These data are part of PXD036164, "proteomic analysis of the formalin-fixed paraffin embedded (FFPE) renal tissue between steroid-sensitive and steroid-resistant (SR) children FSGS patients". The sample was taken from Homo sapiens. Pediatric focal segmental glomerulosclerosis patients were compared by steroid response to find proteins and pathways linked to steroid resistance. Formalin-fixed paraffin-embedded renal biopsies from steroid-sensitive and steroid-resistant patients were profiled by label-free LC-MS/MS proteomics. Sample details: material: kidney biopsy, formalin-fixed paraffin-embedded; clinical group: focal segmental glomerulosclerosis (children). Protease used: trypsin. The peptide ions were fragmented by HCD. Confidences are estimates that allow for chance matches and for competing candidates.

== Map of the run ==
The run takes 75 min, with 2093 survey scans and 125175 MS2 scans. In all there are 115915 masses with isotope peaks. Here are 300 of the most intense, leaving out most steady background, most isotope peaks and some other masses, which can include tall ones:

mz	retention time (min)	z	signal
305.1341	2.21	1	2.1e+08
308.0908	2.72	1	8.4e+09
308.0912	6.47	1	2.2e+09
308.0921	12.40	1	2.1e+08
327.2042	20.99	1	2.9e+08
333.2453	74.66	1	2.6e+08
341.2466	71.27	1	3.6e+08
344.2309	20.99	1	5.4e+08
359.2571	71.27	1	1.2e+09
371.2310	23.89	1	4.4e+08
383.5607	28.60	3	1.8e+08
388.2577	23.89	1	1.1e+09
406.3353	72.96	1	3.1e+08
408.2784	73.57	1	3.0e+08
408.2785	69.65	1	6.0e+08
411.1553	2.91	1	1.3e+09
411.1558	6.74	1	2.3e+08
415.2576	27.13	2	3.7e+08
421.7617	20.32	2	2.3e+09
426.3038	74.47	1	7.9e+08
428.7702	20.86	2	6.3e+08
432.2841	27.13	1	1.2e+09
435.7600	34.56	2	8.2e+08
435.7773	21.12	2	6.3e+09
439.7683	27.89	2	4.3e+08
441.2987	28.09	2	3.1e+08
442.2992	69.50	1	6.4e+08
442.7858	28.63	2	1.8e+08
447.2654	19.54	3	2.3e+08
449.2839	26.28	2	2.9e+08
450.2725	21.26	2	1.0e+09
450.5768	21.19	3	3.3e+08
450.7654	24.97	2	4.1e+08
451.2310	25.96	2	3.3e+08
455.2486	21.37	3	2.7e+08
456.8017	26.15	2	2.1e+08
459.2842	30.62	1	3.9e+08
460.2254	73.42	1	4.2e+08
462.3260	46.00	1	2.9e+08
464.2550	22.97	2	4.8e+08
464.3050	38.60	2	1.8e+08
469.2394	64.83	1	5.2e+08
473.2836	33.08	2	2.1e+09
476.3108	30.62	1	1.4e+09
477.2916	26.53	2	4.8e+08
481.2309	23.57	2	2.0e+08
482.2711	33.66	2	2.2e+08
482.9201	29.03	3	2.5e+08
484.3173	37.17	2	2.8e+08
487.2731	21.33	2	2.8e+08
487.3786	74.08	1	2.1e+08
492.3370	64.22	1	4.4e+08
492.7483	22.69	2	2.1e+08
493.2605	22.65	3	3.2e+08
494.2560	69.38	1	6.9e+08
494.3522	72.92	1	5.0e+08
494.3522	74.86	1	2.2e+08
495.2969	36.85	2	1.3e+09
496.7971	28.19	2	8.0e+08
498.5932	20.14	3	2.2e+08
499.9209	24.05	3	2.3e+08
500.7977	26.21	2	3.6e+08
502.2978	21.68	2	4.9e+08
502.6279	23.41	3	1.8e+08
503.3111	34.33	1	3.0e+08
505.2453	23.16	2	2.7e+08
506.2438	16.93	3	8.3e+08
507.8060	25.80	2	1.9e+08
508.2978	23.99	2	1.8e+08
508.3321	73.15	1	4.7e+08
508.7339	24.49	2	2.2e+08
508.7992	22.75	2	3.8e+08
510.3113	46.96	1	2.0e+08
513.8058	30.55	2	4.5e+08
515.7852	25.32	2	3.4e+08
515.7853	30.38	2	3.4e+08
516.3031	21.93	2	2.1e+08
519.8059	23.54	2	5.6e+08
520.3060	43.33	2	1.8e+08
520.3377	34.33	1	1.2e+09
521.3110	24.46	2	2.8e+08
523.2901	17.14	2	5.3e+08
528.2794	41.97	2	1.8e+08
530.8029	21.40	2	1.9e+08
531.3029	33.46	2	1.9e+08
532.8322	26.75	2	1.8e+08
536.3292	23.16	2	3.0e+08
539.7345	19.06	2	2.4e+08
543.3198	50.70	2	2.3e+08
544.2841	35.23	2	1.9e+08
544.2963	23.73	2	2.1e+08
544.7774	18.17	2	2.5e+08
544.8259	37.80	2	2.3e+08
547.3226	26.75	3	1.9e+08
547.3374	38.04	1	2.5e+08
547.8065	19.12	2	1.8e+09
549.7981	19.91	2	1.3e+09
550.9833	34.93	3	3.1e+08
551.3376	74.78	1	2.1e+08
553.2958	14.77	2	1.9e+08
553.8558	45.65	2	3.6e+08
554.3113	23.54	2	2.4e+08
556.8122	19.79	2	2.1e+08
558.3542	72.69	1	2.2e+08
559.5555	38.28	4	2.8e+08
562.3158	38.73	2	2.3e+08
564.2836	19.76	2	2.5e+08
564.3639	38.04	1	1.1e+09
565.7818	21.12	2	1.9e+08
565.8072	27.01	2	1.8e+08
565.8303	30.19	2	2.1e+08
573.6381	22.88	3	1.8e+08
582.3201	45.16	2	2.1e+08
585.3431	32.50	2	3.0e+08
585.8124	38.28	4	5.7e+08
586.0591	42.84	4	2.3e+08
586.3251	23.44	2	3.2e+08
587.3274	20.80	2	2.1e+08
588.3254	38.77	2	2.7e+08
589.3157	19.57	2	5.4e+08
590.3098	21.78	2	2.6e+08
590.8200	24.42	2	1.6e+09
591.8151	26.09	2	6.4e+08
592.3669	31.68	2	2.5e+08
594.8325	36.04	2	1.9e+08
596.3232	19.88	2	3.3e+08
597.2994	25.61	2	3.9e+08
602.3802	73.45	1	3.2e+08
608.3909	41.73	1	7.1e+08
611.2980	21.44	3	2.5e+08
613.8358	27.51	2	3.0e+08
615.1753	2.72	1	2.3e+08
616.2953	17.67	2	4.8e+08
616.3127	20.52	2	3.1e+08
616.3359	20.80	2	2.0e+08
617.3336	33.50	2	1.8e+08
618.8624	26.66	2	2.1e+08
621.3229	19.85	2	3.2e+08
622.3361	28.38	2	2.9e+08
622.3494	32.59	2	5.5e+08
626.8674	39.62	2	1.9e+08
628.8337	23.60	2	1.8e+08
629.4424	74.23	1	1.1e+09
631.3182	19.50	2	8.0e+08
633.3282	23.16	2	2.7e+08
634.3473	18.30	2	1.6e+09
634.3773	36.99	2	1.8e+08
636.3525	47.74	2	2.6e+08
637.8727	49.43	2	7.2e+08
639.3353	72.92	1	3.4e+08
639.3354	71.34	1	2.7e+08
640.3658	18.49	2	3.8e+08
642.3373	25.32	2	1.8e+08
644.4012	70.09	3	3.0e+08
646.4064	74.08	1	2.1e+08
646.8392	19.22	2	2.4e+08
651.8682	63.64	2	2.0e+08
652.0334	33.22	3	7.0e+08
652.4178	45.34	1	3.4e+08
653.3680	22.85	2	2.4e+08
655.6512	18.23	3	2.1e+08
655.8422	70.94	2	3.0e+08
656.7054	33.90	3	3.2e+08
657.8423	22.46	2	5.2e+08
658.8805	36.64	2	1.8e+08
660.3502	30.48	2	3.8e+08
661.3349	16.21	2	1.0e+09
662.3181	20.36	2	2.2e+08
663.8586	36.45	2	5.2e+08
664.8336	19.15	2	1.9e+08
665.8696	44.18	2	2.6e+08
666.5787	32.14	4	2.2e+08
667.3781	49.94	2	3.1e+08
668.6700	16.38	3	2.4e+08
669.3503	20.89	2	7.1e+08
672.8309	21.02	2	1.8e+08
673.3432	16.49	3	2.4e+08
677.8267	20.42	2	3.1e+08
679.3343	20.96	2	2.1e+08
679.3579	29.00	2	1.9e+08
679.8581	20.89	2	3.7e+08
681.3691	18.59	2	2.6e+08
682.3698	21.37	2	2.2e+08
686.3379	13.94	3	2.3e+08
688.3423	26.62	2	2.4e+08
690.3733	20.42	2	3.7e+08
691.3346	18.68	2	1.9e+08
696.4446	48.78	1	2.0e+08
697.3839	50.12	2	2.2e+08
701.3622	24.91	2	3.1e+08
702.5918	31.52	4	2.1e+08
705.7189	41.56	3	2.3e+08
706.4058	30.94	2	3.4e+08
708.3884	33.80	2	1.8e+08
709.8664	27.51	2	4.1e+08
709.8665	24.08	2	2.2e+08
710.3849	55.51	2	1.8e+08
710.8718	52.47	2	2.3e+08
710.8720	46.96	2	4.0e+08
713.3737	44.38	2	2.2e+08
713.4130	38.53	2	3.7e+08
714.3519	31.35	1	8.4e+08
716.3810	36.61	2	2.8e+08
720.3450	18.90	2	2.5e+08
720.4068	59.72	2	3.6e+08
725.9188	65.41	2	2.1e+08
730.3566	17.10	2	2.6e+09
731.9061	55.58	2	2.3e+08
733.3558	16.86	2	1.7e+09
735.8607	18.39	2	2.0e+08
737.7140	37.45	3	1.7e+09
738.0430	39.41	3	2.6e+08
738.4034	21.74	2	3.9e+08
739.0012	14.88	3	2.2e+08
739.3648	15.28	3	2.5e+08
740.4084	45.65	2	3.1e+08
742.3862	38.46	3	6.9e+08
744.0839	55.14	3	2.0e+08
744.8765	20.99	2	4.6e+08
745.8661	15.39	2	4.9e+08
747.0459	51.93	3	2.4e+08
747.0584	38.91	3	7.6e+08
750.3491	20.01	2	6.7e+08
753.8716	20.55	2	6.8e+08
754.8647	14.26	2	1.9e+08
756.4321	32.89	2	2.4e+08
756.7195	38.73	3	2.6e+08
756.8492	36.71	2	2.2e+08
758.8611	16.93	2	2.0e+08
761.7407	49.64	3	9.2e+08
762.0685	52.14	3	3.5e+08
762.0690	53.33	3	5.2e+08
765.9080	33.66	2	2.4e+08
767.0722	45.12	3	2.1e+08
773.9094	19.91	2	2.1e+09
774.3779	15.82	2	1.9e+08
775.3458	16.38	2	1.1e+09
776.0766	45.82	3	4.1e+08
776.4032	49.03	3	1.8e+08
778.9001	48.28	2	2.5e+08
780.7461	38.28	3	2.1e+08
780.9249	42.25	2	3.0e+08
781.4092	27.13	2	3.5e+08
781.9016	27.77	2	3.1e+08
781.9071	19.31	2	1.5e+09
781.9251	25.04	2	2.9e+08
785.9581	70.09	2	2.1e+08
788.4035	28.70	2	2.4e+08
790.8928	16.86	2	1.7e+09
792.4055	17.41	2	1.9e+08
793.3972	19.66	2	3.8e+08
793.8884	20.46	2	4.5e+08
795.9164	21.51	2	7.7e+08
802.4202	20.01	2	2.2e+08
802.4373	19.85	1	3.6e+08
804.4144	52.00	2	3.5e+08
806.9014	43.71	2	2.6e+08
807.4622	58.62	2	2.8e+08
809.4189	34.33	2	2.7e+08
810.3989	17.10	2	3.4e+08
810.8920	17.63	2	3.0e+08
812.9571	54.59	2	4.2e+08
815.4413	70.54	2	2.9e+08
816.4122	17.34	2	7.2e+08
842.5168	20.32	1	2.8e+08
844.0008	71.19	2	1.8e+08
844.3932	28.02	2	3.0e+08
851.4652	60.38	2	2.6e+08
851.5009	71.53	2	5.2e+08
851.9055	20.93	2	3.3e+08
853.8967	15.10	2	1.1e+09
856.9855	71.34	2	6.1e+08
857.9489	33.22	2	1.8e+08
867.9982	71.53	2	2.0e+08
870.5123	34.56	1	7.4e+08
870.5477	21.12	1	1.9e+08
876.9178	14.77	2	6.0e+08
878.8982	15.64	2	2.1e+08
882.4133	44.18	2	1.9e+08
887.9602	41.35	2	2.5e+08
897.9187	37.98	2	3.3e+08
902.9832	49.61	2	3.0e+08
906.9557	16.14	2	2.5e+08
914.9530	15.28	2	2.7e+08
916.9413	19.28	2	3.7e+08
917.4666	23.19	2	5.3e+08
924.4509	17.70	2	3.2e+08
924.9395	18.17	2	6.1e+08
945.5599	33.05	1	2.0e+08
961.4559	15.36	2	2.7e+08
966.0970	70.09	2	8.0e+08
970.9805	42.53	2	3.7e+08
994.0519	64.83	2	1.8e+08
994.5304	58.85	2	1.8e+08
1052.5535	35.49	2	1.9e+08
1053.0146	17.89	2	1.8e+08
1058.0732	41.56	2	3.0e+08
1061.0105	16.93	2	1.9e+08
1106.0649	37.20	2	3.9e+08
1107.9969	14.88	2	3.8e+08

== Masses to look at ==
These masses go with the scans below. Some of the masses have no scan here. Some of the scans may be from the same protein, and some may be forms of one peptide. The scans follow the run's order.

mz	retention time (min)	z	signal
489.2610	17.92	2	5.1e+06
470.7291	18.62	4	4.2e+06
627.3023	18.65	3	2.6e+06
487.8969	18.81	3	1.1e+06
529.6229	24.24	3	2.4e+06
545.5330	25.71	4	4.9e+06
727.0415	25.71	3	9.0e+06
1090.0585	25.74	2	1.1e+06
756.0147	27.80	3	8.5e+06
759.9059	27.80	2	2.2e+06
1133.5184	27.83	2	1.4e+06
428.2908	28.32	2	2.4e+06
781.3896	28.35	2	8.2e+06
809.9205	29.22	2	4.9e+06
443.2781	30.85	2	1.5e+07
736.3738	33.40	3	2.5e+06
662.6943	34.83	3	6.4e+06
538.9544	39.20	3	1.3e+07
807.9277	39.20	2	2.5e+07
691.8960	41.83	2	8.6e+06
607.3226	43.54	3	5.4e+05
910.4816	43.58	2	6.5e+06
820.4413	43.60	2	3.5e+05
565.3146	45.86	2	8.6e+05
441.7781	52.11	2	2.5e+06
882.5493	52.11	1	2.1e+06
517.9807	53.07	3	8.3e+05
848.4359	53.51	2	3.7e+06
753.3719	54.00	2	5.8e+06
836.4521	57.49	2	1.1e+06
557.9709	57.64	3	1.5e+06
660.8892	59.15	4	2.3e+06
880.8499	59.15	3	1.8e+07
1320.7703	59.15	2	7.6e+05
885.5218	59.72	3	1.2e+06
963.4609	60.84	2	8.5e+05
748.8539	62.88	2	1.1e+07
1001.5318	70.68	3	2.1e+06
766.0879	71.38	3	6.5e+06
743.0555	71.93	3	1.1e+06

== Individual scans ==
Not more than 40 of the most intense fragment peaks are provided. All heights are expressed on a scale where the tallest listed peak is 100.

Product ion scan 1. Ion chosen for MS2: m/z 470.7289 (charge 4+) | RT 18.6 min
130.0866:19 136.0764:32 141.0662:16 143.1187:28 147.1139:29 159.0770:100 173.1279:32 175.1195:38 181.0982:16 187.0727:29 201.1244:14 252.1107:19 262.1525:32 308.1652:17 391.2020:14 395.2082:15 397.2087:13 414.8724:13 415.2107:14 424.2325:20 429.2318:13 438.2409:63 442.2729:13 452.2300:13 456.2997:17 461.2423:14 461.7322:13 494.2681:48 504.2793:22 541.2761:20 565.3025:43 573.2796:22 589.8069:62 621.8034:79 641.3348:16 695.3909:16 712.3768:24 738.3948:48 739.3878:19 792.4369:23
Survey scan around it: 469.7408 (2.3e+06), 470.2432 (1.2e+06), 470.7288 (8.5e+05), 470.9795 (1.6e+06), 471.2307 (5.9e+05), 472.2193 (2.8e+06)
What each peak is: y1 175.1195 | y2 262.1525 | y4 504.2793 | y5 641.3348 | y6 738.3948 | y9²⁺ 573.2796 | y10²⁺ 621.8034 | y10³⁺ 414.8724 | b2 187.0727 | y9-CH4SO²⁺ 541.2761 | y10-CH4SO²⁺ 589.8069 | a2 159.0770 | internal SLNH 452.2300 | imm(Y) 136.0764 | y10³⁺ 13C 415.2107
Peptide candidates:
* DASLNHPPYM[Oxidation]PHLESR: 0.99
Protein: Maltase-glucoamylase (MGAM, O43451)

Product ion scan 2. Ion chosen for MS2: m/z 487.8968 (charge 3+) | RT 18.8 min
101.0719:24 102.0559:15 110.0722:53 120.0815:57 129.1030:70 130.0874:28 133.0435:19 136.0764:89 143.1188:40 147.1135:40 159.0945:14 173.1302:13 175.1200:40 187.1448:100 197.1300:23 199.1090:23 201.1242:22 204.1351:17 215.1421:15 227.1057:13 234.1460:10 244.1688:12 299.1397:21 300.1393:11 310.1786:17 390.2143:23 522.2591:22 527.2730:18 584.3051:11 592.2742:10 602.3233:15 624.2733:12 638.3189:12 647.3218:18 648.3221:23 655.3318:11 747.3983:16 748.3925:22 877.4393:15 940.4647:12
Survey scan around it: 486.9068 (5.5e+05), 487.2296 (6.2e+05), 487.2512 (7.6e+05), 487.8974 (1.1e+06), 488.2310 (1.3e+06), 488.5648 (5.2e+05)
What each peak is: y1 147.1135 | y2 204.1351 | y3 390.2143 | y4 527.2730 | y5 655.3318 | y8 940.4647 | y10²⁺ 624.2733 | b2 215.1421 | y1-H2O 129.1030 | y1-NH3 130.0874 | y10-CH4SO²⁺ 592.2742 | b2-H2O 197.1300 | a2 187.1448 | imm(Q) 101.0719 | imm(H) 110.0722 | imm(C(cam)) 133.0435 | imm(W) 159.0945
Peptide candidates:
* TLC[Carbamidomethyl]M[Oxidation]DAVQHWGK: 0.99
Protein: Maltase-glucoamylase (MGAM, O43451)

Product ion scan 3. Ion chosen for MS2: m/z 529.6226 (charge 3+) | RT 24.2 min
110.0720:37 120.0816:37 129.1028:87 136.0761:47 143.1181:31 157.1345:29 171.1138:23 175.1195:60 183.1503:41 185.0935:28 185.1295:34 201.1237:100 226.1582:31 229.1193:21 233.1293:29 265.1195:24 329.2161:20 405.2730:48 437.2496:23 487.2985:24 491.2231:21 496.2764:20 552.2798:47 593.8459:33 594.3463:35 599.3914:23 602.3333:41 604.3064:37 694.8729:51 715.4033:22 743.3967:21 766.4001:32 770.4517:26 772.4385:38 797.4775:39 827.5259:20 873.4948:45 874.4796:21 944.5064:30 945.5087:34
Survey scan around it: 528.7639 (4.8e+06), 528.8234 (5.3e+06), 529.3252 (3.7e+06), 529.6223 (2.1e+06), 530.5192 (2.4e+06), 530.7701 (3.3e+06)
What each peak is: y1 175.1195 | y4 491.2231 | y5 604.3064 | y8 945.5087 | y10²⁺ 593.8459 | y12²⁺ 694.8729 | y13²⁺ 743.3967 | a2 171.1138 | y10²⁺ 13C 594.3463
Peptide candidates:
* TPSDVK[Methyl]ELVLDNSR: 0.80
* another sequence or form: 0.20
Protein: Acidic leucine-rich nuclear phosphoprotein 32 family member A (ANP32A, P39687), if the peptide is right

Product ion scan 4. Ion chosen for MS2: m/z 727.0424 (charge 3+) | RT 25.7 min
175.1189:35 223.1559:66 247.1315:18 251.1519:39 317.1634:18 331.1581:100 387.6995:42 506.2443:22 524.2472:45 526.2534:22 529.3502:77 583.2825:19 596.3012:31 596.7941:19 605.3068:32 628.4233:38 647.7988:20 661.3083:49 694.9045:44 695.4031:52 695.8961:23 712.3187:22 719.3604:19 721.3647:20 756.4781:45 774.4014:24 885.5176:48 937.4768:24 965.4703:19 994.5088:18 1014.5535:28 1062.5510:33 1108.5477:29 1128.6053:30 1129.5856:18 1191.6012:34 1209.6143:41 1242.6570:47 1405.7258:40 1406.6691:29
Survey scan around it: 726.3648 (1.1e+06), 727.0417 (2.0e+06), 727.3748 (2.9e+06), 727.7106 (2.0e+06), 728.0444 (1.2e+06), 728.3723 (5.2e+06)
What each peak is: y1 175.1189 | y5 529.3502 | y6 628.4233 | y7 756.4781 | y8 885.5176 | y9 1014.5535 | y10 1128.6053 | y11 1242.6570 | y12 1405.7258 | b2 251.1519 | b5 524.2472 | b6 661.3083 | b6²⁺ 331.1581 | b7 774.4014 | b7²⁺ 387.6995 | b9²⁺ 526.2534 | b10²⁺ 583.2825 | b11²⁺ 647.7988 | b12²⁺ 712.3187 | b5-H2O 506.2443 | a2 223.1559 | p-NH3³⁺ 721.3647
Peptide candidates:
* HIDSAHLYNNEEQVGLAIR: 0.99
Protein: Aldo-keto reductase family 1 member C3 (AKR1C3, P42330) (or a close relative)

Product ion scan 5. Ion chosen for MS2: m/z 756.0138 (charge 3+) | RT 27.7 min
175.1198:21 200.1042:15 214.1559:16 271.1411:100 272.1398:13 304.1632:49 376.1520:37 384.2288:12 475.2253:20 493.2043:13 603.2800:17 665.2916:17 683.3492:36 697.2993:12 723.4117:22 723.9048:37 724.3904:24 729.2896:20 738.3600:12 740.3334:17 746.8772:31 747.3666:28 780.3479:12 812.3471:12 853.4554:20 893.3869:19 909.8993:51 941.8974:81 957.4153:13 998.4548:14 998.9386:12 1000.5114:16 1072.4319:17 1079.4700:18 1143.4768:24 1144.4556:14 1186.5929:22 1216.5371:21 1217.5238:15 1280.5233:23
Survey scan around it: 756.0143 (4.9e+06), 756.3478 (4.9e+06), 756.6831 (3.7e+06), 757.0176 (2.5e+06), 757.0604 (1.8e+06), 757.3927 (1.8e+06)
What each peak is: y1 175.1198 | y2 304.1632 | y5 729.2896 | y7 957.4153 | y8 1072.4319 | y9 1143.4768 | y10 1280.5233 | y14²⁺ 893.3869 | y15²⁺ 941.8974 | y16²⁺ 998.4548 | b3 271.1411 | b4 384.2288 | y5-CH4SO 665.2916 | y9-CH4SO 1079.4700 | y10-CH4SO 1216.5371 | y15-CH4SO²⁺ 909.8993 | internal AQ 200.1042 | internal PYD 376.1520 | internal PYDV 475.2253 | internal PYDVQ 603.2800
Peptide candidates:
* AAQLPYDVQHADIDYM[Oxidation]DER: 0.99
Protein: Maltase-glucoamylase (MGAM, O43451)

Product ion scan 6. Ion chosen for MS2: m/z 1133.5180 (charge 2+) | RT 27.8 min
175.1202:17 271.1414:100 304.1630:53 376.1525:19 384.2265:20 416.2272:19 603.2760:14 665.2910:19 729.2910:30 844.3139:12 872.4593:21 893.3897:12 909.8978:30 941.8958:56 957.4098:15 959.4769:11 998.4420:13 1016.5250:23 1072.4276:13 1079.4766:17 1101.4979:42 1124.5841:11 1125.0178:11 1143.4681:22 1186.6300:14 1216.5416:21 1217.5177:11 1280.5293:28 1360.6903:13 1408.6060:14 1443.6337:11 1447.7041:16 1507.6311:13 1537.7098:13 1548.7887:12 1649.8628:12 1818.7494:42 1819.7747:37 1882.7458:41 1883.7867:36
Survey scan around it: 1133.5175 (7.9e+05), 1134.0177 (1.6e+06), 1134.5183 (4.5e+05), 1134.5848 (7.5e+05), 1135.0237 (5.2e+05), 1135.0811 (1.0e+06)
The same neutral mass as scan 5, at another charge and at about the same time. Recurring here: that scan's y5, y7, y8, y9, y10, y14²⁺, y15²⁺ and y16²⁺.
What each peak is: y1 175.1202 | y2 304.1630 | y5 729.2910 | y6 844.3139 | y7 957.4098 | y8 1072.4276 | y9 1143.4681 | y10 1280.5293 | y11 1408.6060 | y12 1507.6311 | y14²⁺ 893.3897 | y15²⁺ 941.8958 | y16²⁺ 998.4420 | b3 271.1414 | b4 384.2265 | b14 1537.7098 | y5-CH4SO 665.2910 | y9-CH4SO 1079.4766 | internal PYD 376.1525 | internal PYDVQ 603.2760
Peptide candidates:
* AAQLPYDVQHADIDYM[Oxidation]DER: 0.99
Protein: Maltase-glucoamylase (MGAM, O43451)

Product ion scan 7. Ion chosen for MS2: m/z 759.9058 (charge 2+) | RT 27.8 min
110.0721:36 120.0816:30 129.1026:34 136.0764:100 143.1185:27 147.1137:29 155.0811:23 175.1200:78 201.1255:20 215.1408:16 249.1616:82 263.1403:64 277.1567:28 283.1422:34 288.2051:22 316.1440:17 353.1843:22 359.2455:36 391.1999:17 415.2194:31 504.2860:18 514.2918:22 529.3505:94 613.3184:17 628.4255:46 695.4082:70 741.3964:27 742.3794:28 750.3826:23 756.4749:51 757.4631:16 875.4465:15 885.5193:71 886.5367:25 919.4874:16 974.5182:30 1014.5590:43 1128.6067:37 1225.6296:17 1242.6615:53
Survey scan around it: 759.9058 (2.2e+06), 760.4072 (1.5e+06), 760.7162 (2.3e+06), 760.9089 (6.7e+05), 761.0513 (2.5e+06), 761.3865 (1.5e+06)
Compared with scan 4, this peptide measures about 660.31 Da lighter. Shared peaks include scan 4's y1, y5, y6, y7, y8, y9, y10 and y11.
What each peak is: y1 175.1200 | y2 288.2051 | y3 359.2455 | y5 529.3505 | y6 628.4255 | y7 756.4749 | y8 885.5193 | y9 1014.5590 | y10 1128.6067 | y11 1242.6615 | b2 277.1567 | b3 391.1999 | y11-NH3 1225.6296 | y11-NH3²⁺ 613.3184 | a2 249.1616 | imm(Y) 136.0764
Peptide candidates:
* LYNNEEQVGLAIR: 0.99
Protein: Aldo-keto reductase family 1 member C3 (AKR1C3, P42330) (or a close relative)

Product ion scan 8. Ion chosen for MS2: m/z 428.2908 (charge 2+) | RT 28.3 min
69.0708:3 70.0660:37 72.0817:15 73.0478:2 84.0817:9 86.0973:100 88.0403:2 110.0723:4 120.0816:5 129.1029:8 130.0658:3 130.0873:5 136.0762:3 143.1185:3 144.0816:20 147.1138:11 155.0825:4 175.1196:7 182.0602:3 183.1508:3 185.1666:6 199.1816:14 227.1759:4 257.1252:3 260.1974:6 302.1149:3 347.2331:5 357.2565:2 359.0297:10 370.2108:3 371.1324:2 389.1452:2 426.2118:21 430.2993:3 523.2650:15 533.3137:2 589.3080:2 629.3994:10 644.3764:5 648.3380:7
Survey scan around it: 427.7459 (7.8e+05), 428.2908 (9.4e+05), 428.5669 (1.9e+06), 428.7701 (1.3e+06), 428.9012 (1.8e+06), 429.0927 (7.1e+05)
What each peak is: y1 147.1138 | y2 260.1974 | y4 430.2993 | y6 629.3994 | b2 227.1759 | y1-H2O 129.1029 | y1-NH3 130.0873 | a2 199.1816 | internal AQG 257.1252 | internal LAQG 370.2108 | imm(K-NH3) 84.0817 | imm(L/I) 86.0973
Peptide candidates:
* LLAQGLIK: 0.90
Protein: Leucine--tRNA ligase, mitochondrial (LARS2, Q15031) (or a close relative)

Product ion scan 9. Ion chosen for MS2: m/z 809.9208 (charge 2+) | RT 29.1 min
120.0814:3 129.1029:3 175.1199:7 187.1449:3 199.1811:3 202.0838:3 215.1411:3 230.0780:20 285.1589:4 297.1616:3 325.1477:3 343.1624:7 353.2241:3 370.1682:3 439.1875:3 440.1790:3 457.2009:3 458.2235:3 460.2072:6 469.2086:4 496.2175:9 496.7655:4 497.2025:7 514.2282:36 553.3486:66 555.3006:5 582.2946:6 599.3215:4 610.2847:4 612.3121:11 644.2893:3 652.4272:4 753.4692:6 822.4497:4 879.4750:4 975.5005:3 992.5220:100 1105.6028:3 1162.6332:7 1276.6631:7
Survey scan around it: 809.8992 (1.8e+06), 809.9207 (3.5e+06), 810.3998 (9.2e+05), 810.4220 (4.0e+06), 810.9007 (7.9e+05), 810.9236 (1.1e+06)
What each peak is: none made
Peptide candidates: unidentified

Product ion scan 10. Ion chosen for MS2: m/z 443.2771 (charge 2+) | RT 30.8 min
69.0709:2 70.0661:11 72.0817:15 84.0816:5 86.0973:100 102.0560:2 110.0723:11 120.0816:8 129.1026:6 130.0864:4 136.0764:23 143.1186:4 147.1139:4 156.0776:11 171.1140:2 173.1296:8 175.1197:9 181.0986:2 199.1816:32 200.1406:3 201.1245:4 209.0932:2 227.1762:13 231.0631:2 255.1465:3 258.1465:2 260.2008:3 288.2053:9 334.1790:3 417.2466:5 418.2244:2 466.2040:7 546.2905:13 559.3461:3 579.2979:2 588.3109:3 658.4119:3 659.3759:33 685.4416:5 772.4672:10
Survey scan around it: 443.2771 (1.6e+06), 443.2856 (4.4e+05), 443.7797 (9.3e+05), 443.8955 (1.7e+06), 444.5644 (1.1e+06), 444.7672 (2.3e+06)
What each peak is: y1 175.1197 | y2 288.2053 | y3 417.2466 | y4 546.2905 | y5 659.3759 | y6 772.4672 | b2 227.1762 | a2 199.1816 | imm(L/I) 86.0973 | imm(E) 102.0560
Peptide candidates:
* ILIEELR: 0.80
* LLLEELR: 0.15
Protein: N-acetyl-D-glucosamine kinase (NAGK, Q9UJ70) (or a close relative)

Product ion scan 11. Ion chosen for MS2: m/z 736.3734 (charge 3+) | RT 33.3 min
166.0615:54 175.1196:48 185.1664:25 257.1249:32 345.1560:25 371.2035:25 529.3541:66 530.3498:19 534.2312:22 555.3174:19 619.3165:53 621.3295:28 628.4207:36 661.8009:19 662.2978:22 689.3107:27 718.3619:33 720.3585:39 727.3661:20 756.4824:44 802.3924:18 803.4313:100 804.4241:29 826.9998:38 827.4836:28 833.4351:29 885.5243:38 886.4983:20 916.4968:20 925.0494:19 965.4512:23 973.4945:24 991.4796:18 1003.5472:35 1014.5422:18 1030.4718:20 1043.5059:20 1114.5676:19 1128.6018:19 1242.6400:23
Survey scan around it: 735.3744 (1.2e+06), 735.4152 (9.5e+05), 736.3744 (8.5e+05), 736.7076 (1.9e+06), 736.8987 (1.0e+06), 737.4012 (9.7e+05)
Compared with scan 4, this peptide measures about 27.99 Da heavier. Recurring here: that scan's y1, y5, y6, y7, y8, y9, y10 and y11. Moved by the same mass, divided by the ion's charge: scan 4's b6 to 689.3107, b6²⁺ to 345.1560, b7 to 802.3924, b11²⁺ to 661.8009.
What each peak is: y1 175.1196 | y5 529.3541 | y6 628.4207 | y7 756.4824 | y8 885.5243 | y9 1014.5422 | y10 1128.6018 | y11 1242.6400 | b1 166.0615 | b6 689.3107 | b6²⁺ 345.1560 | b7 802.3924 | b8 965.4512 | b11²⁺ 661.8009 | b5-H2O 534.2312 | b11²⁺ 13C 662.2978
Peptide candidates:
* [Formyl]-HIDSAHLYNNEEQVGLAIR: 0.90
Protein: Aldo-keto reductase family 1 member C3 (AKR1C3, P42330) (or a close relative)

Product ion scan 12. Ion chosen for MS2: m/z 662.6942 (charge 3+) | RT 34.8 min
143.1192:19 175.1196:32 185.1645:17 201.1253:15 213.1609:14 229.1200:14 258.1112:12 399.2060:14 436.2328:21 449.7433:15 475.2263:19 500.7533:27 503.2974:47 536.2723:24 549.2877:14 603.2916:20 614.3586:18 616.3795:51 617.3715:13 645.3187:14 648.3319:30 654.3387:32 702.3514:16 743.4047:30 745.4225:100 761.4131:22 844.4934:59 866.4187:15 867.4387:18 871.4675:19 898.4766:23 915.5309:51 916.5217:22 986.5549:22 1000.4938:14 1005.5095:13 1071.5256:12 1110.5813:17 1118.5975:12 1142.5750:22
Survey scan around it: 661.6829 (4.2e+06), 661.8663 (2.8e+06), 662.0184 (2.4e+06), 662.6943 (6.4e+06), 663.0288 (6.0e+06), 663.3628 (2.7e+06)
What each peak is: y1 175.1196 | y4 503.2974 | y5 616.3795 | y6 745.4225 | y7 844.4934 | y8 915.5309 | y9 986.5549 | b5 614.3586 | b6 743.4047 | b7 871.4675 | b7²⁺ 436.2328 | b8 1000.4938 | b8²⁺ 500.7533 | b9 1071.5256 | b9²⁺ 536.2723 | b10 1142.5750 | internal LS 201.1253 | internal VE 229.1200 | internal EQ 258.1112
Peptide candidates:
* TQK[Methyl]EIEQEAAVELSQLR: 0.60
* TQKE[Methyl]IEQEAAVELSQLR: 0.20
* another sequence or form: 0.20
Protein: Cytochrome b-c1 complex subunit Rieske, mitochondrial (UQCRFS1, P47985)

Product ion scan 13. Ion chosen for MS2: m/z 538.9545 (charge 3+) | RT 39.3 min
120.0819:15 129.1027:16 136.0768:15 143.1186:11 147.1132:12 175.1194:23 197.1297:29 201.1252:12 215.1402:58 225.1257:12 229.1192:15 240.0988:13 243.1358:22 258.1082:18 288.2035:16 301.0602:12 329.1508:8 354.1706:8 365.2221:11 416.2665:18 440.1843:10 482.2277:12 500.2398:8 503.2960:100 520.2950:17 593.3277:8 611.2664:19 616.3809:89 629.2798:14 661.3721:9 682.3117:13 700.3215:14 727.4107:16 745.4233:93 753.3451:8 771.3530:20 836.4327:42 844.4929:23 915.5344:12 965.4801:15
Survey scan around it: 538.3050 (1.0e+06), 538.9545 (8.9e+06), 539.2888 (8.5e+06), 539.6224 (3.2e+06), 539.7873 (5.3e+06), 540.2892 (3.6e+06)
What each peak is: y1 175.1194 | y2 288.2035 | y3 416.2665 | y4 503.2960 | y5 616.3809 | y6 745.4233 | y7 844.4929 | y8 915.5344 | b2 243.1358 | b4 500.2398 | b5 629.2798 | b6 700.3215 | b7 771.3530 | y6-H2O 727.4107 | b2-H2O 225.1257 | b3-H2O 354.1706 | b4-H2O 482.2277 | b5-H2O 611.2664 | b6-H2O 682.3117 | b7-H2O 753.3451 | a2 215.1402 | internal LS 201.1252 | internal VE 229.1192 | internal EQ-H2O 240.0988 | internal EQ 258.1082
Peptide candidates:
* EIEQEAAVELSQLR: 0.99
Protein: Cytochrome b-c1 complex subunit Rieske, mitochondrial (UQCRFS1, P47985)

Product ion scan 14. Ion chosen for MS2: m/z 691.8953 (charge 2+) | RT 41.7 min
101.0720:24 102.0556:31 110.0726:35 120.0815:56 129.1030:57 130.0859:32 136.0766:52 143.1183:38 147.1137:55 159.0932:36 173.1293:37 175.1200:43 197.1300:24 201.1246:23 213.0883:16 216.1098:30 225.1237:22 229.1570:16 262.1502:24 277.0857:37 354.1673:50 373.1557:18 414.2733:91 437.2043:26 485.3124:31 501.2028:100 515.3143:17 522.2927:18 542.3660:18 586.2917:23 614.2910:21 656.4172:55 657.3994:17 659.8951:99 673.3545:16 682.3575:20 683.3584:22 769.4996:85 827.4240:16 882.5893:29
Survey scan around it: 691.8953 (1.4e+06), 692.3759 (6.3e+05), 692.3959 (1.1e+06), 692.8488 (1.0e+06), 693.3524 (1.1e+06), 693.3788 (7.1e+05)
What each peak is: y1 147.1137 | y4 414.2733 | y5 542.3660 | y6 656.4172 | y7 769.4996 | y8 882.5893 | y9²⁺ 515.3143 | b2 225.1237 | b3 354.1673 | b4 501.2028 | b5 614.2910 | y1-H2O 129.1030 | y1-NH3 130.0859 | b4-CH4SO 437.2043 | a2 197.1300 | a5 586.2917 | p-CH4SO²⁺ 659.8951 | internal EM[Oxidation] 277.0857 | imm(Q) 101.0720 | imm(E) 102.0556
Peptide candidates:
* [Gln->pyro-Glu]-QLEM[Oxidation]ILNKPGLK: 0.99
Protein: Aldo-keto reductase family 1 member C3 (AKR1C3, P42330) (or a close relative)

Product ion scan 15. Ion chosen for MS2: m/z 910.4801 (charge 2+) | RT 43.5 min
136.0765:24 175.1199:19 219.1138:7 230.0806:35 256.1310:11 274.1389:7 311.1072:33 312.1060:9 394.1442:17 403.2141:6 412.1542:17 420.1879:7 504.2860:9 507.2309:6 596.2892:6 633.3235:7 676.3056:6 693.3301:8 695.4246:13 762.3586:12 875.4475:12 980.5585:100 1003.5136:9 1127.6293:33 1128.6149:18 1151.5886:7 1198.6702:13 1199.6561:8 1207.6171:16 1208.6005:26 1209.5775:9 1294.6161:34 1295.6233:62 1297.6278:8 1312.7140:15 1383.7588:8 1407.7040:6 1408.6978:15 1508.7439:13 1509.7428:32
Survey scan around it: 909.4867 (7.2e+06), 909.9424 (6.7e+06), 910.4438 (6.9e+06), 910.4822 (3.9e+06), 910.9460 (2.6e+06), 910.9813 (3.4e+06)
What each peak is: y1 175.1199 | y6 695.4246 | y9 980.5585 | y10 1127.6293 | y11 1198.6702 | y12 1312.7140 | y13 1383.7588 | b3 274.1389 | b7 693.3301 | b3-H2O 256.1310 | b7-NH3 676.3056 | internal YANA 420.1879 | imm(Y) 136.0765
Peptide candidates:
* SSVYANAFPSTPVNPLR: 0.99
Protein: Maltase-glucoamylase (MGAM, O43451)
Probable second peptide in the scan: YM[Oxidation]TISGFQIEETIDR (2+, m/z 909.94): b2 311.1072 | b3 412.1542 | y5 633.3235 | y7 875.4475 | y8 1003.5136

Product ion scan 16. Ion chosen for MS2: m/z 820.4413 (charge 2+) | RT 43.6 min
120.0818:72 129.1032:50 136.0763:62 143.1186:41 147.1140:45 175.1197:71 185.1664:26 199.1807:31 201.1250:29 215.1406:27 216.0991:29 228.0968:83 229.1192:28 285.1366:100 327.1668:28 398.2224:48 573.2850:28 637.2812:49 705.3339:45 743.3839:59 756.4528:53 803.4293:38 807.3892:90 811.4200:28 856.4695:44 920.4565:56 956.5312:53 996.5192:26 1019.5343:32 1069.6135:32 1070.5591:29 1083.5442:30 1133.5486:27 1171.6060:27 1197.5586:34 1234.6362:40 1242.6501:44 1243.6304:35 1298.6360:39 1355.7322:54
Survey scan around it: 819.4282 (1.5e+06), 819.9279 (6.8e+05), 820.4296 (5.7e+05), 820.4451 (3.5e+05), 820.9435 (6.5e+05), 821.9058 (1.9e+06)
What each peak is: y1 175.1197 | y9 1070.5591 | y10 1171.6060 | y11 1242.6501 | y12 1355.7322 | b2 285.1366 | b3 398.2224 | p-H2O²⁺ 811.4200 | imm(F) 120.0818
Peptide candidates:
* FHLATAEWIAEPVR: 0.90
Protein: Large ribosomal subunit protein mL62 (MRPL58, Q14197)

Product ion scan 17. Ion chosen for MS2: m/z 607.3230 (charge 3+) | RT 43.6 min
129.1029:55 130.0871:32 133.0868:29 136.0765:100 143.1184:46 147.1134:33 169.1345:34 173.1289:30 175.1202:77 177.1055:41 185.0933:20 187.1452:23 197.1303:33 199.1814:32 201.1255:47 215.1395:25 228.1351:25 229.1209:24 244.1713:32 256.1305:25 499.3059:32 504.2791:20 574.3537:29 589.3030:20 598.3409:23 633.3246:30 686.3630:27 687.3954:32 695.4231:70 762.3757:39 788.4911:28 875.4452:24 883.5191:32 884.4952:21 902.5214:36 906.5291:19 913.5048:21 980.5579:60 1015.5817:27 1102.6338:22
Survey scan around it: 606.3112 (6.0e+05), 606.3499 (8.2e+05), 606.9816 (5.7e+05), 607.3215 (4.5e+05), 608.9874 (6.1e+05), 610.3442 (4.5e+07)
Same neutral mass as scan 15, at another charge and at about the same time. Shared peaks include that scan's y1, y6 and y9.
What each peak is: y1 175.1202 | y4 499.3059 | y6 695.4231 | y9 980.5579 | b3-H2O 256.1305 | imm(Y) 136.0765
Peptide candidates:
* SSVYANAFPSTPVNPLR: 0.90
Protein: Maltase-glucoamylase (MGAM, O43451)

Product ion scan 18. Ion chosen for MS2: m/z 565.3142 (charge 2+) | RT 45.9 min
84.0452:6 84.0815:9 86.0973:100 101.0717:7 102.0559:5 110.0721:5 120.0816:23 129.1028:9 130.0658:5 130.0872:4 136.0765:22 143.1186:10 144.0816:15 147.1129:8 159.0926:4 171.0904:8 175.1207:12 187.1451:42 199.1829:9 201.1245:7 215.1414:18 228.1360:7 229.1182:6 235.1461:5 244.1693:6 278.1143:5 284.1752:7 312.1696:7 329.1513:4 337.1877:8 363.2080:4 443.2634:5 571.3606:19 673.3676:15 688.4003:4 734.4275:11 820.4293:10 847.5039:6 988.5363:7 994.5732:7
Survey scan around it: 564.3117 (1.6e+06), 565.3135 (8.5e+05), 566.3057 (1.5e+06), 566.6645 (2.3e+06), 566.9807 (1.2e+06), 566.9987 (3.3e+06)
What each peak is: y1 147.1129 | y6 688.4003 | b4 329.1513 | y1-H2O 129.1028 | y1-NH3 130.0872 | internal GGL 228.1360 | imm(E-H2O) 84.0452 | imm(K-NH3) 84.0815 | imm(L/I) 86.0973 | imm(E) 102.0559
Peptide candidates:
* [Formyl]-VSGGLEVLAEK: 0.40
* another sequence or form: 0.60
Protein: Acidic leucine-rich nuclear phosphoprotein 32 family member A (ANP32A, P39687) (or a close relative), if the peptide is right

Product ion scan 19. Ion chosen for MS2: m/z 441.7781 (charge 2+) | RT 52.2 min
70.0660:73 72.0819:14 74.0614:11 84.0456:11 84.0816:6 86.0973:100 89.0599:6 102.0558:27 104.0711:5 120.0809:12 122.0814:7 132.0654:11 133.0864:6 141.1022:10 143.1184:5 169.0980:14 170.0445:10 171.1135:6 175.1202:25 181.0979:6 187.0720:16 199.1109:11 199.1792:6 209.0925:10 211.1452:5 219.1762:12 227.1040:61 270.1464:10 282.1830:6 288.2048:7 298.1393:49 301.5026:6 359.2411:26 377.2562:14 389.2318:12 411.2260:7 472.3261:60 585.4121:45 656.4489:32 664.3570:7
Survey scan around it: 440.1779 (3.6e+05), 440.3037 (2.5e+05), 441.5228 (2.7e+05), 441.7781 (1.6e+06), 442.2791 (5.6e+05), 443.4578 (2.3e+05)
What each peak is: y1 175.1202 | y2 288.2048 | y3 359.2411 | y4 472.3261 | y5 585.4121 | y6 656.4489 | y7²⁺ 377.2562 | b2 227.1040 | b3 298.1393 | b4 411.2260 | b2-H2O 209.0925 | a1 102.0558 | a2 199.1109 | a3 270.1464 | internal PA-CO 141.1022 | internal PA 169.0980 | internal PAL 282.1830 | imm(P) 70.0660 | imm(T) 74.0614 | imm(L/I) 86.0973
Peptide candidates:
* [Formyl]-TPALIALR: 0.90
Protein: Aldo-keto reductase family 1 member C3 (AKR1C3, P42330) (or a close relative)

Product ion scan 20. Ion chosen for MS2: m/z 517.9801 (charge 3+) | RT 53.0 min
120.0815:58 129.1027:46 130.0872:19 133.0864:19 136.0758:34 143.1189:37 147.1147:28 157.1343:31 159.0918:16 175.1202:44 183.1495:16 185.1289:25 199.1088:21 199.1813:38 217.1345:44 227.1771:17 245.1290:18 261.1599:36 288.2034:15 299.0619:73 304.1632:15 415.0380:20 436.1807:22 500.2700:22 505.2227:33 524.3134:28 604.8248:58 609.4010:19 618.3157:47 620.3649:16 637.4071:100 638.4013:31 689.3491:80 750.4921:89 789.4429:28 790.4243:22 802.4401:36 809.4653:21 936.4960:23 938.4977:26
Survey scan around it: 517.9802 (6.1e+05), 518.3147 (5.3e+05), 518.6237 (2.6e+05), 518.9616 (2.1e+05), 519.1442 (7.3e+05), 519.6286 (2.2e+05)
What each peak is: y1 147.1147 | y2 261.1599 | y4 505.2227 | y5 618.3157 | y6 689.3491 | y7 802.4401 | b5 524.3134 | b6 637.4071 | b7 750.4921 | y1-H2O 129.1027 | y1-NH3 130.0872 | b2-H2O²⁺ 120.0815 | b6-NH3 620.3649
Peptide candidates:
* K[Methyl]NPLGLIIALDENK: 0.90
Protein: Maltase-glucoamylase (MGAM, O43451)

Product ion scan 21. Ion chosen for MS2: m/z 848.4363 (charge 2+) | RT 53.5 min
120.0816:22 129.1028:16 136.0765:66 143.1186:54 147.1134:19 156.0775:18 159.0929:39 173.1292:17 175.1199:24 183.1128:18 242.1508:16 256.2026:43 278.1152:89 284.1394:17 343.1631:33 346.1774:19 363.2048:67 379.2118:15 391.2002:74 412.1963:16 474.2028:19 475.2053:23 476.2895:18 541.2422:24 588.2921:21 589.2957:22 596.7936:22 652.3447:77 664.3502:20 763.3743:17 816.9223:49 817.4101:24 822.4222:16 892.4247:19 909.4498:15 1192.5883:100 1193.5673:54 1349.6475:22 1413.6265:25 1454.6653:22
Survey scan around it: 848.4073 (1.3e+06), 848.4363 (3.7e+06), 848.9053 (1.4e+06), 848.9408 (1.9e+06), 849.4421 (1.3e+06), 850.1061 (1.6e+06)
What each peak is: y1 156.0775 | y6 652.3447 | y8 909.4498 | y10 1192.5883 | y10²⁺ 596.7936 | b3 278.1152 | b4 391.2002 | y7-H2O 763.3743 | y8-NH3 892.4247 | a4 363.2048 | internal PW 284.1394 | internal PWQE 541.2422 | imm(Y) 136.0765 | imm(W) 159.0929
Peptide candidates:
* GGYILPWQEPALNTH: 0.90
Protein: Maltase-glucoamylase (MGAM, O43451)

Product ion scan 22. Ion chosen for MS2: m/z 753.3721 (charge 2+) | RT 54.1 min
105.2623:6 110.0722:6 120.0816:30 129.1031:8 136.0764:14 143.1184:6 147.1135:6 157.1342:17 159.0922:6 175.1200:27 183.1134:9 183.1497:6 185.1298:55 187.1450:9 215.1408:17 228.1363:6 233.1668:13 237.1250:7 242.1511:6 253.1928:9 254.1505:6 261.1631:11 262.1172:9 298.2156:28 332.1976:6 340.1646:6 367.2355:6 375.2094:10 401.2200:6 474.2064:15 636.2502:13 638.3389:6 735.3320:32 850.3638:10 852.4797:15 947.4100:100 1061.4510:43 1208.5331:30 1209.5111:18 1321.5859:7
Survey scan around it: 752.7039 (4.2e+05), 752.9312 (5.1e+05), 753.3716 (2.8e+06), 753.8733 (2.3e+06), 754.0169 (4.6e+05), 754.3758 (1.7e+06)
What each peak is: y1 175.1200 | y4 636.2502 | y5 735.3320 | y6 850.3638 | y7 947.4100 | y7²⁺ 474.2064 | y8 1061.4510 | y9 1208.5331 | y10 1321.5859 | b2 185.1298 | b3 298.2156 | b8-H2O 852.4797 | a2 157.1342 | internal LF-CO 233.1668 | internal LF 261.1631 | internal ALF 332.1976 | imm(F) 120.0816 | imm(W) 159.0922
Peptide candidates:
* LALFNPDVC[Carbamidomethyl]WDR: 0.99
Protein: Cytochrome c oxidase subunit NDUFA4 (NDUFA4, O00483)

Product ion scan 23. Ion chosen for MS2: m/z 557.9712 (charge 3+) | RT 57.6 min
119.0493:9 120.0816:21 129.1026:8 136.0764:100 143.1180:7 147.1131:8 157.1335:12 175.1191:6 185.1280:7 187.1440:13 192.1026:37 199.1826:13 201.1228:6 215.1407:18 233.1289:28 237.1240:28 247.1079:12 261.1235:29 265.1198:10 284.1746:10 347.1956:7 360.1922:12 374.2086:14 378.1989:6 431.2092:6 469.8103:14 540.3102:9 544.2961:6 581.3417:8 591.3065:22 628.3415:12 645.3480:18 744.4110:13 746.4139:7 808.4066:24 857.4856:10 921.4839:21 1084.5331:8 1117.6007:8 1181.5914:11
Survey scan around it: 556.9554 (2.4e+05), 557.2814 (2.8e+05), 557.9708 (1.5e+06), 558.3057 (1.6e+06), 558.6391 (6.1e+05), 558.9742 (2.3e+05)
What each peak is: y1 147.1131 | y2 284.1746 | y3 431.2092 | y4 544.2961 | y5 645.3480 | y6 808.4066 | y7 921.4839 | y8 1084.5331 | y9 1181.5914 | y9²⁺ 591.3065 | b2 265.1198 | b3 378.1989 | y1-H2O 129.1026 | y5-CH4SO 581.3417 | y6-CH4SO 744.4110 | y7-CH4SO 857.4856 | y9-CH4SO 1117.6007 | y12-NH3²⁺ 746.4139 | b2-H2O 247.1079 | b3-H2O 360.1922 | a2 237.1240 | internal TL-CO 187.1440 | internal TL 215.1407 | internal PY-CO 233.1289 | internal PY 261.1235 | internal LPY 374.2086 | imm(Y) 136.0764
Peptide candidates:
* YTLLPYLYTLM[Oxidation]HK: 0.99
Protein: Maltase-glucoamylase (MGAM, O43451) (or a close relative)

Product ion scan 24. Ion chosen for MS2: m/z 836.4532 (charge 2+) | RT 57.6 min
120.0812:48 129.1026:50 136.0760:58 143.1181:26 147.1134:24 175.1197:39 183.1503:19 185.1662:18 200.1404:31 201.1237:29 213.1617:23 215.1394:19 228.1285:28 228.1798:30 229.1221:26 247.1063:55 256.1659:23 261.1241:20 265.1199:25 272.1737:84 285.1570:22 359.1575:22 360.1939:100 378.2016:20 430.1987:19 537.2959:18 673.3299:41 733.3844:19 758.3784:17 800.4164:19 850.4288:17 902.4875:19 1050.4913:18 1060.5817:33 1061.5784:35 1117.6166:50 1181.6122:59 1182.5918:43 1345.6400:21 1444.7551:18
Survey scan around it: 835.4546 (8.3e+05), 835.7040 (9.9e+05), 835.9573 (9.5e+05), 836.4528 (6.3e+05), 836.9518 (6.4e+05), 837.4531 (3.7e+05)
The same neutral mass as scan 23, at another charge and at about the same time. The peaks in common include scan 23's b2, b3, y1 and y9.
What each peak is: y1 147.1134 | y9 1181.6122 | b2 265.1199 | b3 378.2016 | y1-H2O 129.1026 | b2-H2O 247.1063 | b3-H2O 360.1939 | b6-H2O 733.3844 | imm(Y) 136.0760
Peptide candidates:
* YTLLPYLYTLM[Oxidation]HK: 0.90
Protein: Maltase-glucoamylase (MGAM, O43451) (or a close relative)

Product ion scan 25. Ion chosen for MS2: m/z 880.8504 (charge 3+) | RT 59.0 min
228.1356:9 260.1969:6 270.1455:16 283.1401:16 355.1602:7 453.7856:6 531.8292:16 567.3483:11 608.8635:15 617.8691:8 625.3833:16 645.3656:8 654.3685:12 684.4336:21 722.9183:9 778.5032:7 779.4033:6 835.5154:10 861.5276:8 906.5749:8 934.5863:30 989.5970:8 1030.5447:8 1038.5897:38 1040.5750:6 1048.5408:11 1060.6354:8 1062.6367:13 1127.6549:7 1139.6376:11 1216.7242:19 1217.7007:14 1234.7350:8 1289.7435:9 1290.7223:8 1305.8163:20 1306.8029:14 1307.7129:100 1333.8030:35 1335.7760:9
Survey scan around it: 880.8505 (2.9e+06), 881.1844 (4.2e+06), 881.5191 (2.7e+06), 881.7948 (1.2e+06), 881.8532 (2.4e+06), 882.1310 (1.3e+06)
What each peak is: y2 260.1969 | y6 684.4336 | y9 1038.5897 | y10 1139.6376 | y12 1307.7129 | y12²⁺ 654.3685 | b3 228.1356 | b7 625.3833 | b9 835.5154 | b10 934.5863 | b11 1062.6367 | b11²⁺ 531.8292 | b12²⁺ 567.3483 | b13 1234.7350 | b13²⁺ 617.8691 | b14 1333.8030 | y12-H2O²⁺ 645.3656 | b13-H2O 1216.7242 | b13-NH3 1217.7007 | b13-H2O²⁺ 608.8635 | a14 1305.8163 | internal PAT 270.1455 | internal PEQ 355.1602
Peptide candidates:
* GVAGALRPLVQATVPATPEQPVLDLK: 0.90
Protein: Cytochrome b-c1 complex subunit Rieske, mitochondrial (UQCRFS1, P47985) (or a close relative)

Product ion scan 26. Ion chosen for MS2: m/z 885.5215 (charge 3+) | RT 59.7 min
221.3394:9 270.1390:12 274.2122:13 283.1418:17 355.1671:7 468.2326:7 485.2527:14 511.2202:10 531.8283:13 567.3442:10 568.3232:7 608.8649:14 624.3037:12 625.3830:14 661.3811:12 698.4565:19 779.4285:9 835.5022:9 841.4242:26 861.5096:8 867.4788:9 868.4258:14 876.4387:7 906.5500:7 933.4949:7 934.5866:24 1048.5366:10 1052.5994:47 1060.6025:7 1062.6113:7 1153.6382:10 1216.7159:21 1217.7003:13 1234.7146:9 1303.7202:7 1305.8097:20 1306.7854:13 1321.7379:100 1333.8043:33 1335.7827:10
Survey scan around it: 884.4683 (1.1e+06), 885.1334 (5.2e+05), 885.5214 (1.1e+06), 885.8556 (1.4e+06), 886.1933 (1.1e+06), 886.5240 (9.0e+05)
What each peak is: none made
Peptide candidates: unknown

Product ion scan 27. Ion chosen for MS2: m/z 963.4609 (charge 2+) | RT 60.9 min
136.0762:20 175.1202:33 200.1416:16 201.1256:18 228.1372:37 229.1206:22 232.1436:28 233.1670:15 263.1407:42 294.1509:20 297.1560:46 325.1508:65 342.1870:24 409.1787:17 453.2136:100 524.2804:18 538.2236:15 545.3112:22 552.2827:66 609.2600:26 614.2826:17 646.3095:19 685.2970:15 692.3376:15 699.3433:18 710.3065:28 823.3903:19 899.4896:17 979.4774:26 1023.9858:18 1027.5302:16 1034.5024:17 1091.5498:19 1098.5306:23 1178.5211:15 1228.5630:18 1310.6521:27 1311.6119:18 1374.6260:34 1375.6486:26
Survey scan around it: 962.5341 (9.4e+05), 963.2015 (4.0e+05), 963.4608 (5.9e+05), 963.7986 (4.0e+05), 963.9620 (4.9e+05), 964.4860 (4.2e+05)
What each peak is: y2 294.1509 | y3 409.1787 | y4 538.2236 | y5 609.2600 | y6 710.3065 | y7 823.3903 | y9 1098.5306 | y10²⁺ 614.2826 | y11 1374.6260 | b3 325.1508 | b4 453.2136 | b5 552.2827 | b6 699.3433 | y6-CH4SO 646.3095 | a3 297.1560 | internal VQ-CO 200.1416 | internal VQ 228.1372
Peptide candidates:
* [Gln->pyro-Glu]-QNVQVFEFQLTAEDM[Oxidation]K: 0.99
Protein: Aldo-keto reductase family 1 member C3 (AKR1C3, P42330)

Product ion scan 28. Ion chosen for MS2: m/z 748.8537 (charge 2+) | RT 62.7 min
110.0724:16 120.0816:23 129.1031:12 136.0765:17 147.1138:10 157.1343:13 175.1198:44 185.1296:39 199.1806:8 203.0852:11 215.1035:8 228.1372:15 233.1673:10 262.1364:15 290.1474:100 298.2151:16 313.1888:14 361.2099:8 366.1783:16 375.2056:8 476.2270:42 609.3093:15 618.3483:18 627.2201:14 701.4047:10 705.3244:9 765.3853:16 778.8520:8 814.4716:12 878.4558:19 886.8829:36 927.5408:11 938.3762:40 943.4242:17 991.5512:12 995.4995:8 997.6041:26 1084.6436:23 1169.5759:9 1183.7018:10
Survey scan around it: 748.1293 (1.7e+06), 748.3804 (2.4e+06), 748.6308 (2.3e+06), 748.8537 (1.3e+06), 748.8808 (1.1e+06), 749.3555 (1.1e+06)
Against scan 22, this peptide measures about 9.04 Da lighter. Recurring here: that scan's b2, b3 and y1. Shifted by that mass: that scan's y4 to 627.2201, y7 to 938.3762.
What each peak is: y1 175.1198 | y2 290.1474 | y3 476.2270 | y4 627.2201 | y7 938.3762 | b2 185.1296 | b3 298.2151 | a2 157.1343 | internal DV 215.1035 | internal LFN 375.2056 | imm(F) 120.0816
Peptide candidates:
* LALFNPDVC[Trioxidation]WDR: 0.90
Protein: Cytochrome c oxidase subunit NDUFA4 (NDUFA4, O00483)

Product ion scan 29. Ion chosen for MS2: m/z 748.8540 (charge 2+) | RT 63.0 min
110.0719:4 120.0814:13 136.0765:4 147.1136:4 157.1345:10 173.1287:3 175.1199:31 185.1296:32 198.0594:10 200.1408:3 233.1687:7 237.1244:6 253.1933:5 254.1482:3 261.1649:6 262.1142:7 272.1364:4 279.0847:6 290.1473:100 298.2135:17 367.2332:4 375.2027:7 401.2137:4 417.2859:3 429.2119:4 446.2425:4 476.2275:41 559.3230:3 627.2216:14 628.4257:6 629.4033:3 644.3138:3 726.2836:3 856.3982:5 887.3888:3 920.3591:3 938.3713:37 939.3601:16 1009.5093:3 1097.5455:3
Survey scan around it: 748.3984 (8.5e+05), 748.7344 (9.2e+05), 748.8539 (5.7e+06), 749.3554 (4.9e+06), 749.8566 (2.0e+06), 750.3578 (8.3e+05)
Same precursor as scan 28 and at about the same time. The peaks in common include scan 28's b2, b3, y1, y2, y3, y4 and y7.
What each peak is: y1 175.1199 | y2 290.1473 | y3 476.2275 | y4 627.2216 | y5 726.2836 | y7 938.3713 | b2 185.1296 | b3 298.2135 | b5 559.3230 | y2-H2O 272.1364 | y7-H2O 920.3591 | a2 157.1345 | internal LFN 375.2027 | internal ALFN 446.2425 | imm(F) 120.0814
Peptide candidates:
* LALFNPDVC[Trioxidation]WDR: 0.90
Protein: Cytochrome c oxidase subunit NDUFA4 (NDUFA4, O00483)

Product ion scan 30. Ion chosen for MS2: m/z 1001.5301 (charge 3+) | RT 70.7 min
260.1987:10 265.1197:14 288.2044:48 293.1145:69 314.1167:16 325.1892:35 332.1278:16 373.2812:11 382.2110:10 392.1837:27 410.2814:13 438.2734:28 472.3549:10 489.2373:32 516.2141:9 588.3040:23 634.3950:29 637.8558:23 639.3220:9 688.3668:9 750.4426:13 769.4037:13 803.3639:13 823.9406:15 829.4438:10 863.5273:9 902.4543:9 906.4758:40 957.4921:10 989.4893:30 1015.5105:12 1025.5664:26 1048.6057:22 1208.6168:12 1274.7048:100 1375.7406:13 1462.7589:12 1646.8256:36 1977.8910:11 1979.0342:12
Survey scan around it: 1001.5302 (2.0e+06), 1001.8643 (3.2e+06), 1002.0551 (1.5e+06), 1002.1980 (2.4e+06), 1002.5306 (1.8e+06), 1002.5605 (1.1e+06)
What each peak is: y2 260.1987 | y3 373.2812 | y4 472.3549 | y6 750.4426 | y7 863.5273 | y9 1048.6057 | y11 1274.7048 | y11²⁺ 637.8558 | y12 1375.7406 | y15²⁺ 823.9406 | y18²⁺ 989.4893 | b2 293.1145 | b3 392.1837 | b4 489.2373 | b5 588.3040 | b9 1025.5664 | a2 265.1197 | internal PSM[Oxidation]-H2O 314.1167 | internal PLN 325.1892 | internal PSM[Oxidation] 332.1278 | internal PLNI 438.2734 | internal PSM[Oxidation]PS 516.2141 | internal PVPLNI 634.3950
Peptide candidates:
* YEVPVPLNIPSM[Oxidation]PSSTPEGQLYDVLIK: 0.99
Protein: Maltase-glucoamylase (MGAM, O43451)

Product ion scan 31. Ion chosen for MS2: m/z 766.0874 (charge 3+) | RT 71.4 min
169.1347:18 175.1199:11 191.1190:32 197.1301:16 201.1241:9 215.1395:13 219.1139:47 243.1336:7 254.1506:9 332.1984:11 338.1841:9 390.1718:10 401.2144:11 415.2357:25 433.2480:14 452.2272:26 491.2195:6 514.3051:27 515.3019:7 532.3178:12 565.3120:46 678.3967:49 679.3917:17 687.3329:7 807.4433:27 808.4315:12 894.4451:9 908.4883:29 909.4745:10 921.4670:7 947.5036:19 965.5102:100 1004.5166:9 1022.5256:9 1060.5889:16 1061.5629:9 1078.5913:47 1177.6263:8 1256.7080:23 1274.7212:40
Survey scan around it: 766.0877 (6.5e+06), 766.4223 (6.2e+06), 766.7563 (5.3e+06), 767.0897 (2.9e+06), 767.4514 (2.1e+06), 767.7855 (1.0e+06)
What each peak is: y1 175.1199 | y2 338.1841 | y3 452.2272 | y4 565.3120 | y5 678.3967 | y6 807.4433 | y7 908.4883 | y8 965.5102 | y9 1078.5913 | y11 1274.7212 | b2 219.1139 | b3 332.1984 | b4 433.2480 | b5 532.3178 | b9 1022.5256 | y8-H2O 947.5036 | y9-H2O 1060.5889 | y9-NH3 1061.5629 | y11-H2O 1256.7080 | b4-H2O 415.2357 | b5-H2O 514.3051 | b9-H2O 1004.5166 | a2 191.1190 | internal PV-CO 169.1347 | internal PV 197.1301 | internal TV 201.1241 | internal IT 215.1395 | internal LE 243.1336 | internal LEM[Oxidation] 390.1718 | internal LEM[Oxidation]T 491.2195
Peptide candidates:
* AFITVLEM[Oxidation]TPVLGTEIINYR: 0.99
Protein: Gephyrin (GPHN, Q9NQX3)

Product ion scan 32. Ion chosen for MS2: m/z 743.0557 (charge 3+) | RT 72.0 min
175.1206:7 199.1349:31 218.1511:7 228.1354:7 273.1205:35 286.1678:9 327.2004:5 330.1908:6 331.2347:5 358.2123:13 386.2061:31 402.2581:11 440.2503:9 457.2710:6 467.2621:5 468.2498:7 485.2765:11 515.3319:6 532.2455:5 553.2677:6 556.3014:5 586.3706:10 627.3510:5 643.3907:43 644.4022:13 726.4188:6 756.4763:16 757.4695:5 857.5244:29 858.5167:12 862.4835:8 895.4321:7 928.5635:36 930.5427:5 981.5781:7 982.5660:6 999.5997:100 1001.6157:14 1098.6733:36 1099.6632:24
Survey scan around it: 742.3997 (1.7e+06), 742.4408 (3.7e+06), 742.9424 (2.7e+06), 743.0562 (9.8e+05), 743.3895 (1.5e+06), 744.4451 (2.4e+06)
What each peak is: none made
Peptide candidates: no confident match

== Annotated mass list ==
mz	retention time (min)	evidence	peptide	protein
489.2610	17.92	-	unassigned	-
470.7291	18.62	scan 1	DASLNHPPYM[Oxidation]PHLESR	MGAM
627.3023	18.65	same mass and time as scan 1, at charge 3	DASLNHPPYM[Oxidation]PHLESR	MGAM
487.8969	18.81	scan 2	TLC[Carbamidomethyl]M[Oxidation]DAVQHWGK	MGAM
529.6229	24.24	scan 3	TPSDVK[Methyl]ELVLDNSR (uncertain)	ANP32A, if the peptide is right
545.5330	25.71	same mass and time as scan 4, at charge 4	HIDSAHLYNNEEQVGLAIR	AKR1C3 (or a close relative)
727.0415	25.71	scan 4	HIDSAHLYNNEEQVGLAIR	AKR1C3 (or a close relative)
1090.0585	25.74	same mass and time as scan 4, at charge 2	HIDSAHLYNNEEQVGLAIR	AKR1C3 (or a close relative)
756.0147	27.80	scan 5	AAQLPYDVQHADIDYM[Oxidation]DER	MGAM
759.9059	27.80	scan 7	LYNNEEQVGLAIR	AKR1C3 (or a close relative)
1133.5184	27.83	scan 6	AAQLPYDVQHADIDYM[Oxidation]DER	MGAM
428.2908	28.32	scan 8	LLAQGLIK	LARS2 (or a close relative)
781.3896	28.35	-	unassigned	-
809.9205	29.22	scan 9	unassigned	-
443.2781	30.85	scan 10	ILIEELR (I or L uncertain)	NAGK (or a close relative)
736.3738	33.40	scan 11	[Formyl]-HIDSAHLYNNEEQVGLAIR	AKR1C3 (or a close relative)
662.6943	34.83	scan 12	TQK[Methyl]EIEQEAAVELSQLR (site uncertain)	UQCRFS1
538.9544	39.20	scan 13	EIEQEAAVELSQLR	UQCRFS1
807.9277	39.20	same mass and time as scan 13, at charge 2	EIEQEAAVELSQLR	UQCRFS1
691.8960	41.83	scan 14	[Gln->pyro-Glu]-QLEM[Oxidation]ILNKPGLK	AKR1C3 (or a close relative)
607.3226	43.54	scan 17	SSVYANAFPSTPVNPLR	MGAM
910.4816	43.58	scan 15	SSVYANAFPSTPVNPLR	MGAM
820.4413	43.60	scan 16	FHLATAEWIAEPVR	MRPL58
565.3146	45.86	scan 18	[Formyl]-VSGGLEVLAEK (only a guess)	ANP32A (or a close relative), if the peptide is right
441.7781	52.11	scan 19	[Formyl]-TPALIALR	AKR1C3 (or a close relative)
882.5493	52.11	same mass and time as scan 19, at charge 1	[Formyl]-TPALIALR	AKR1C3 (or a close relative)
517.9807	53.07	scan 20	K[Methyl]NPLGLIIALDENK	MGAM
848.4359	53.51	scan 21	GGYILPWQEPALNTH	MGAM
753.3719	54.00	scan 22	LALFNPDVC[Carbamidomethyl]WDR	NDUFA4
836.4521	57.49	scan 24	YTLLPYLYTLM[Oxidation]HK	MGAM (or a close relative)
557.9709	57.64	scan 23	YTLLPYLYTLM[Oxidation]HK	MGAM (or a close relative)
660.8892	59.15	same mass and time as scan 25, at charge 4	GVAGALRPLVQATVPATPEQPVLDLK	UQCRFS1 (or a close relative)
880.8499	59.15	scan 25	GVAGALRPLVQATVPATPEQPVLDLK	UQCRFS1 (or a close relative)
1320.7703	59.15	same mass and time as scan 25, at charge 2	GVAGALRPLVQATVPATPEQPVLDLK	UQCRFS1 (or a close relative)
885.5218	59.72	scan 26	unassigned	-
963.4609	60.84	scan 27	[Gln->pyro-Glu]-QNVQVFEFQLTAEDM[Oxidation]K	AKR1C3
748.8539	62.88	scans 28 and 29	LALFNPDVC[Trioxidation]WDR	NDUFA4
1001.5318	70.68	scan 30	YEVPVPLNIPSM[Oxidation]PSSTPEGQLYDVLIK	MGAM
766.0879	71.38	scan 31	AFITVLEM[Oxidation]TPVLGTEIINYR	GPHN
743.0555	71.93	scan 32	unassigned	-

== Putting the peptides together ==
- Scans 1, 2, 5, 6, 15, 17, 20, 21, 23, 24 and 30: 8 peptides of Maltase-glucoamylase (MGAM, O43451). These scans cover residues 402-420, 567-578, 835-848, 1023-1039, 1062-1088, 1438-1453, 1713-1727 and 2509-2521 of its 2753 residues. 1 of the peptides could also come from a close relative.
- Scans 4, 7, 11, 14, 19 and 27: 5 peptides of Aldo-keto reductase family 1 member C3 (AKR1C3, P42330). These scans cover residues 48-66, 172-183, 251-258 and 279-294 of its 323 residues. 4 of the peptides could also come from a close relative.
- Scans 12, 13 and 25: 3 peptides of Cytochrome b-c1 complex subunit Rieske, mitochondrial (UQCRFS1, P47985). These scans cover residues 21-46 and 180-196 of its 274 residues. 1 of the peptides could also come from a close relative.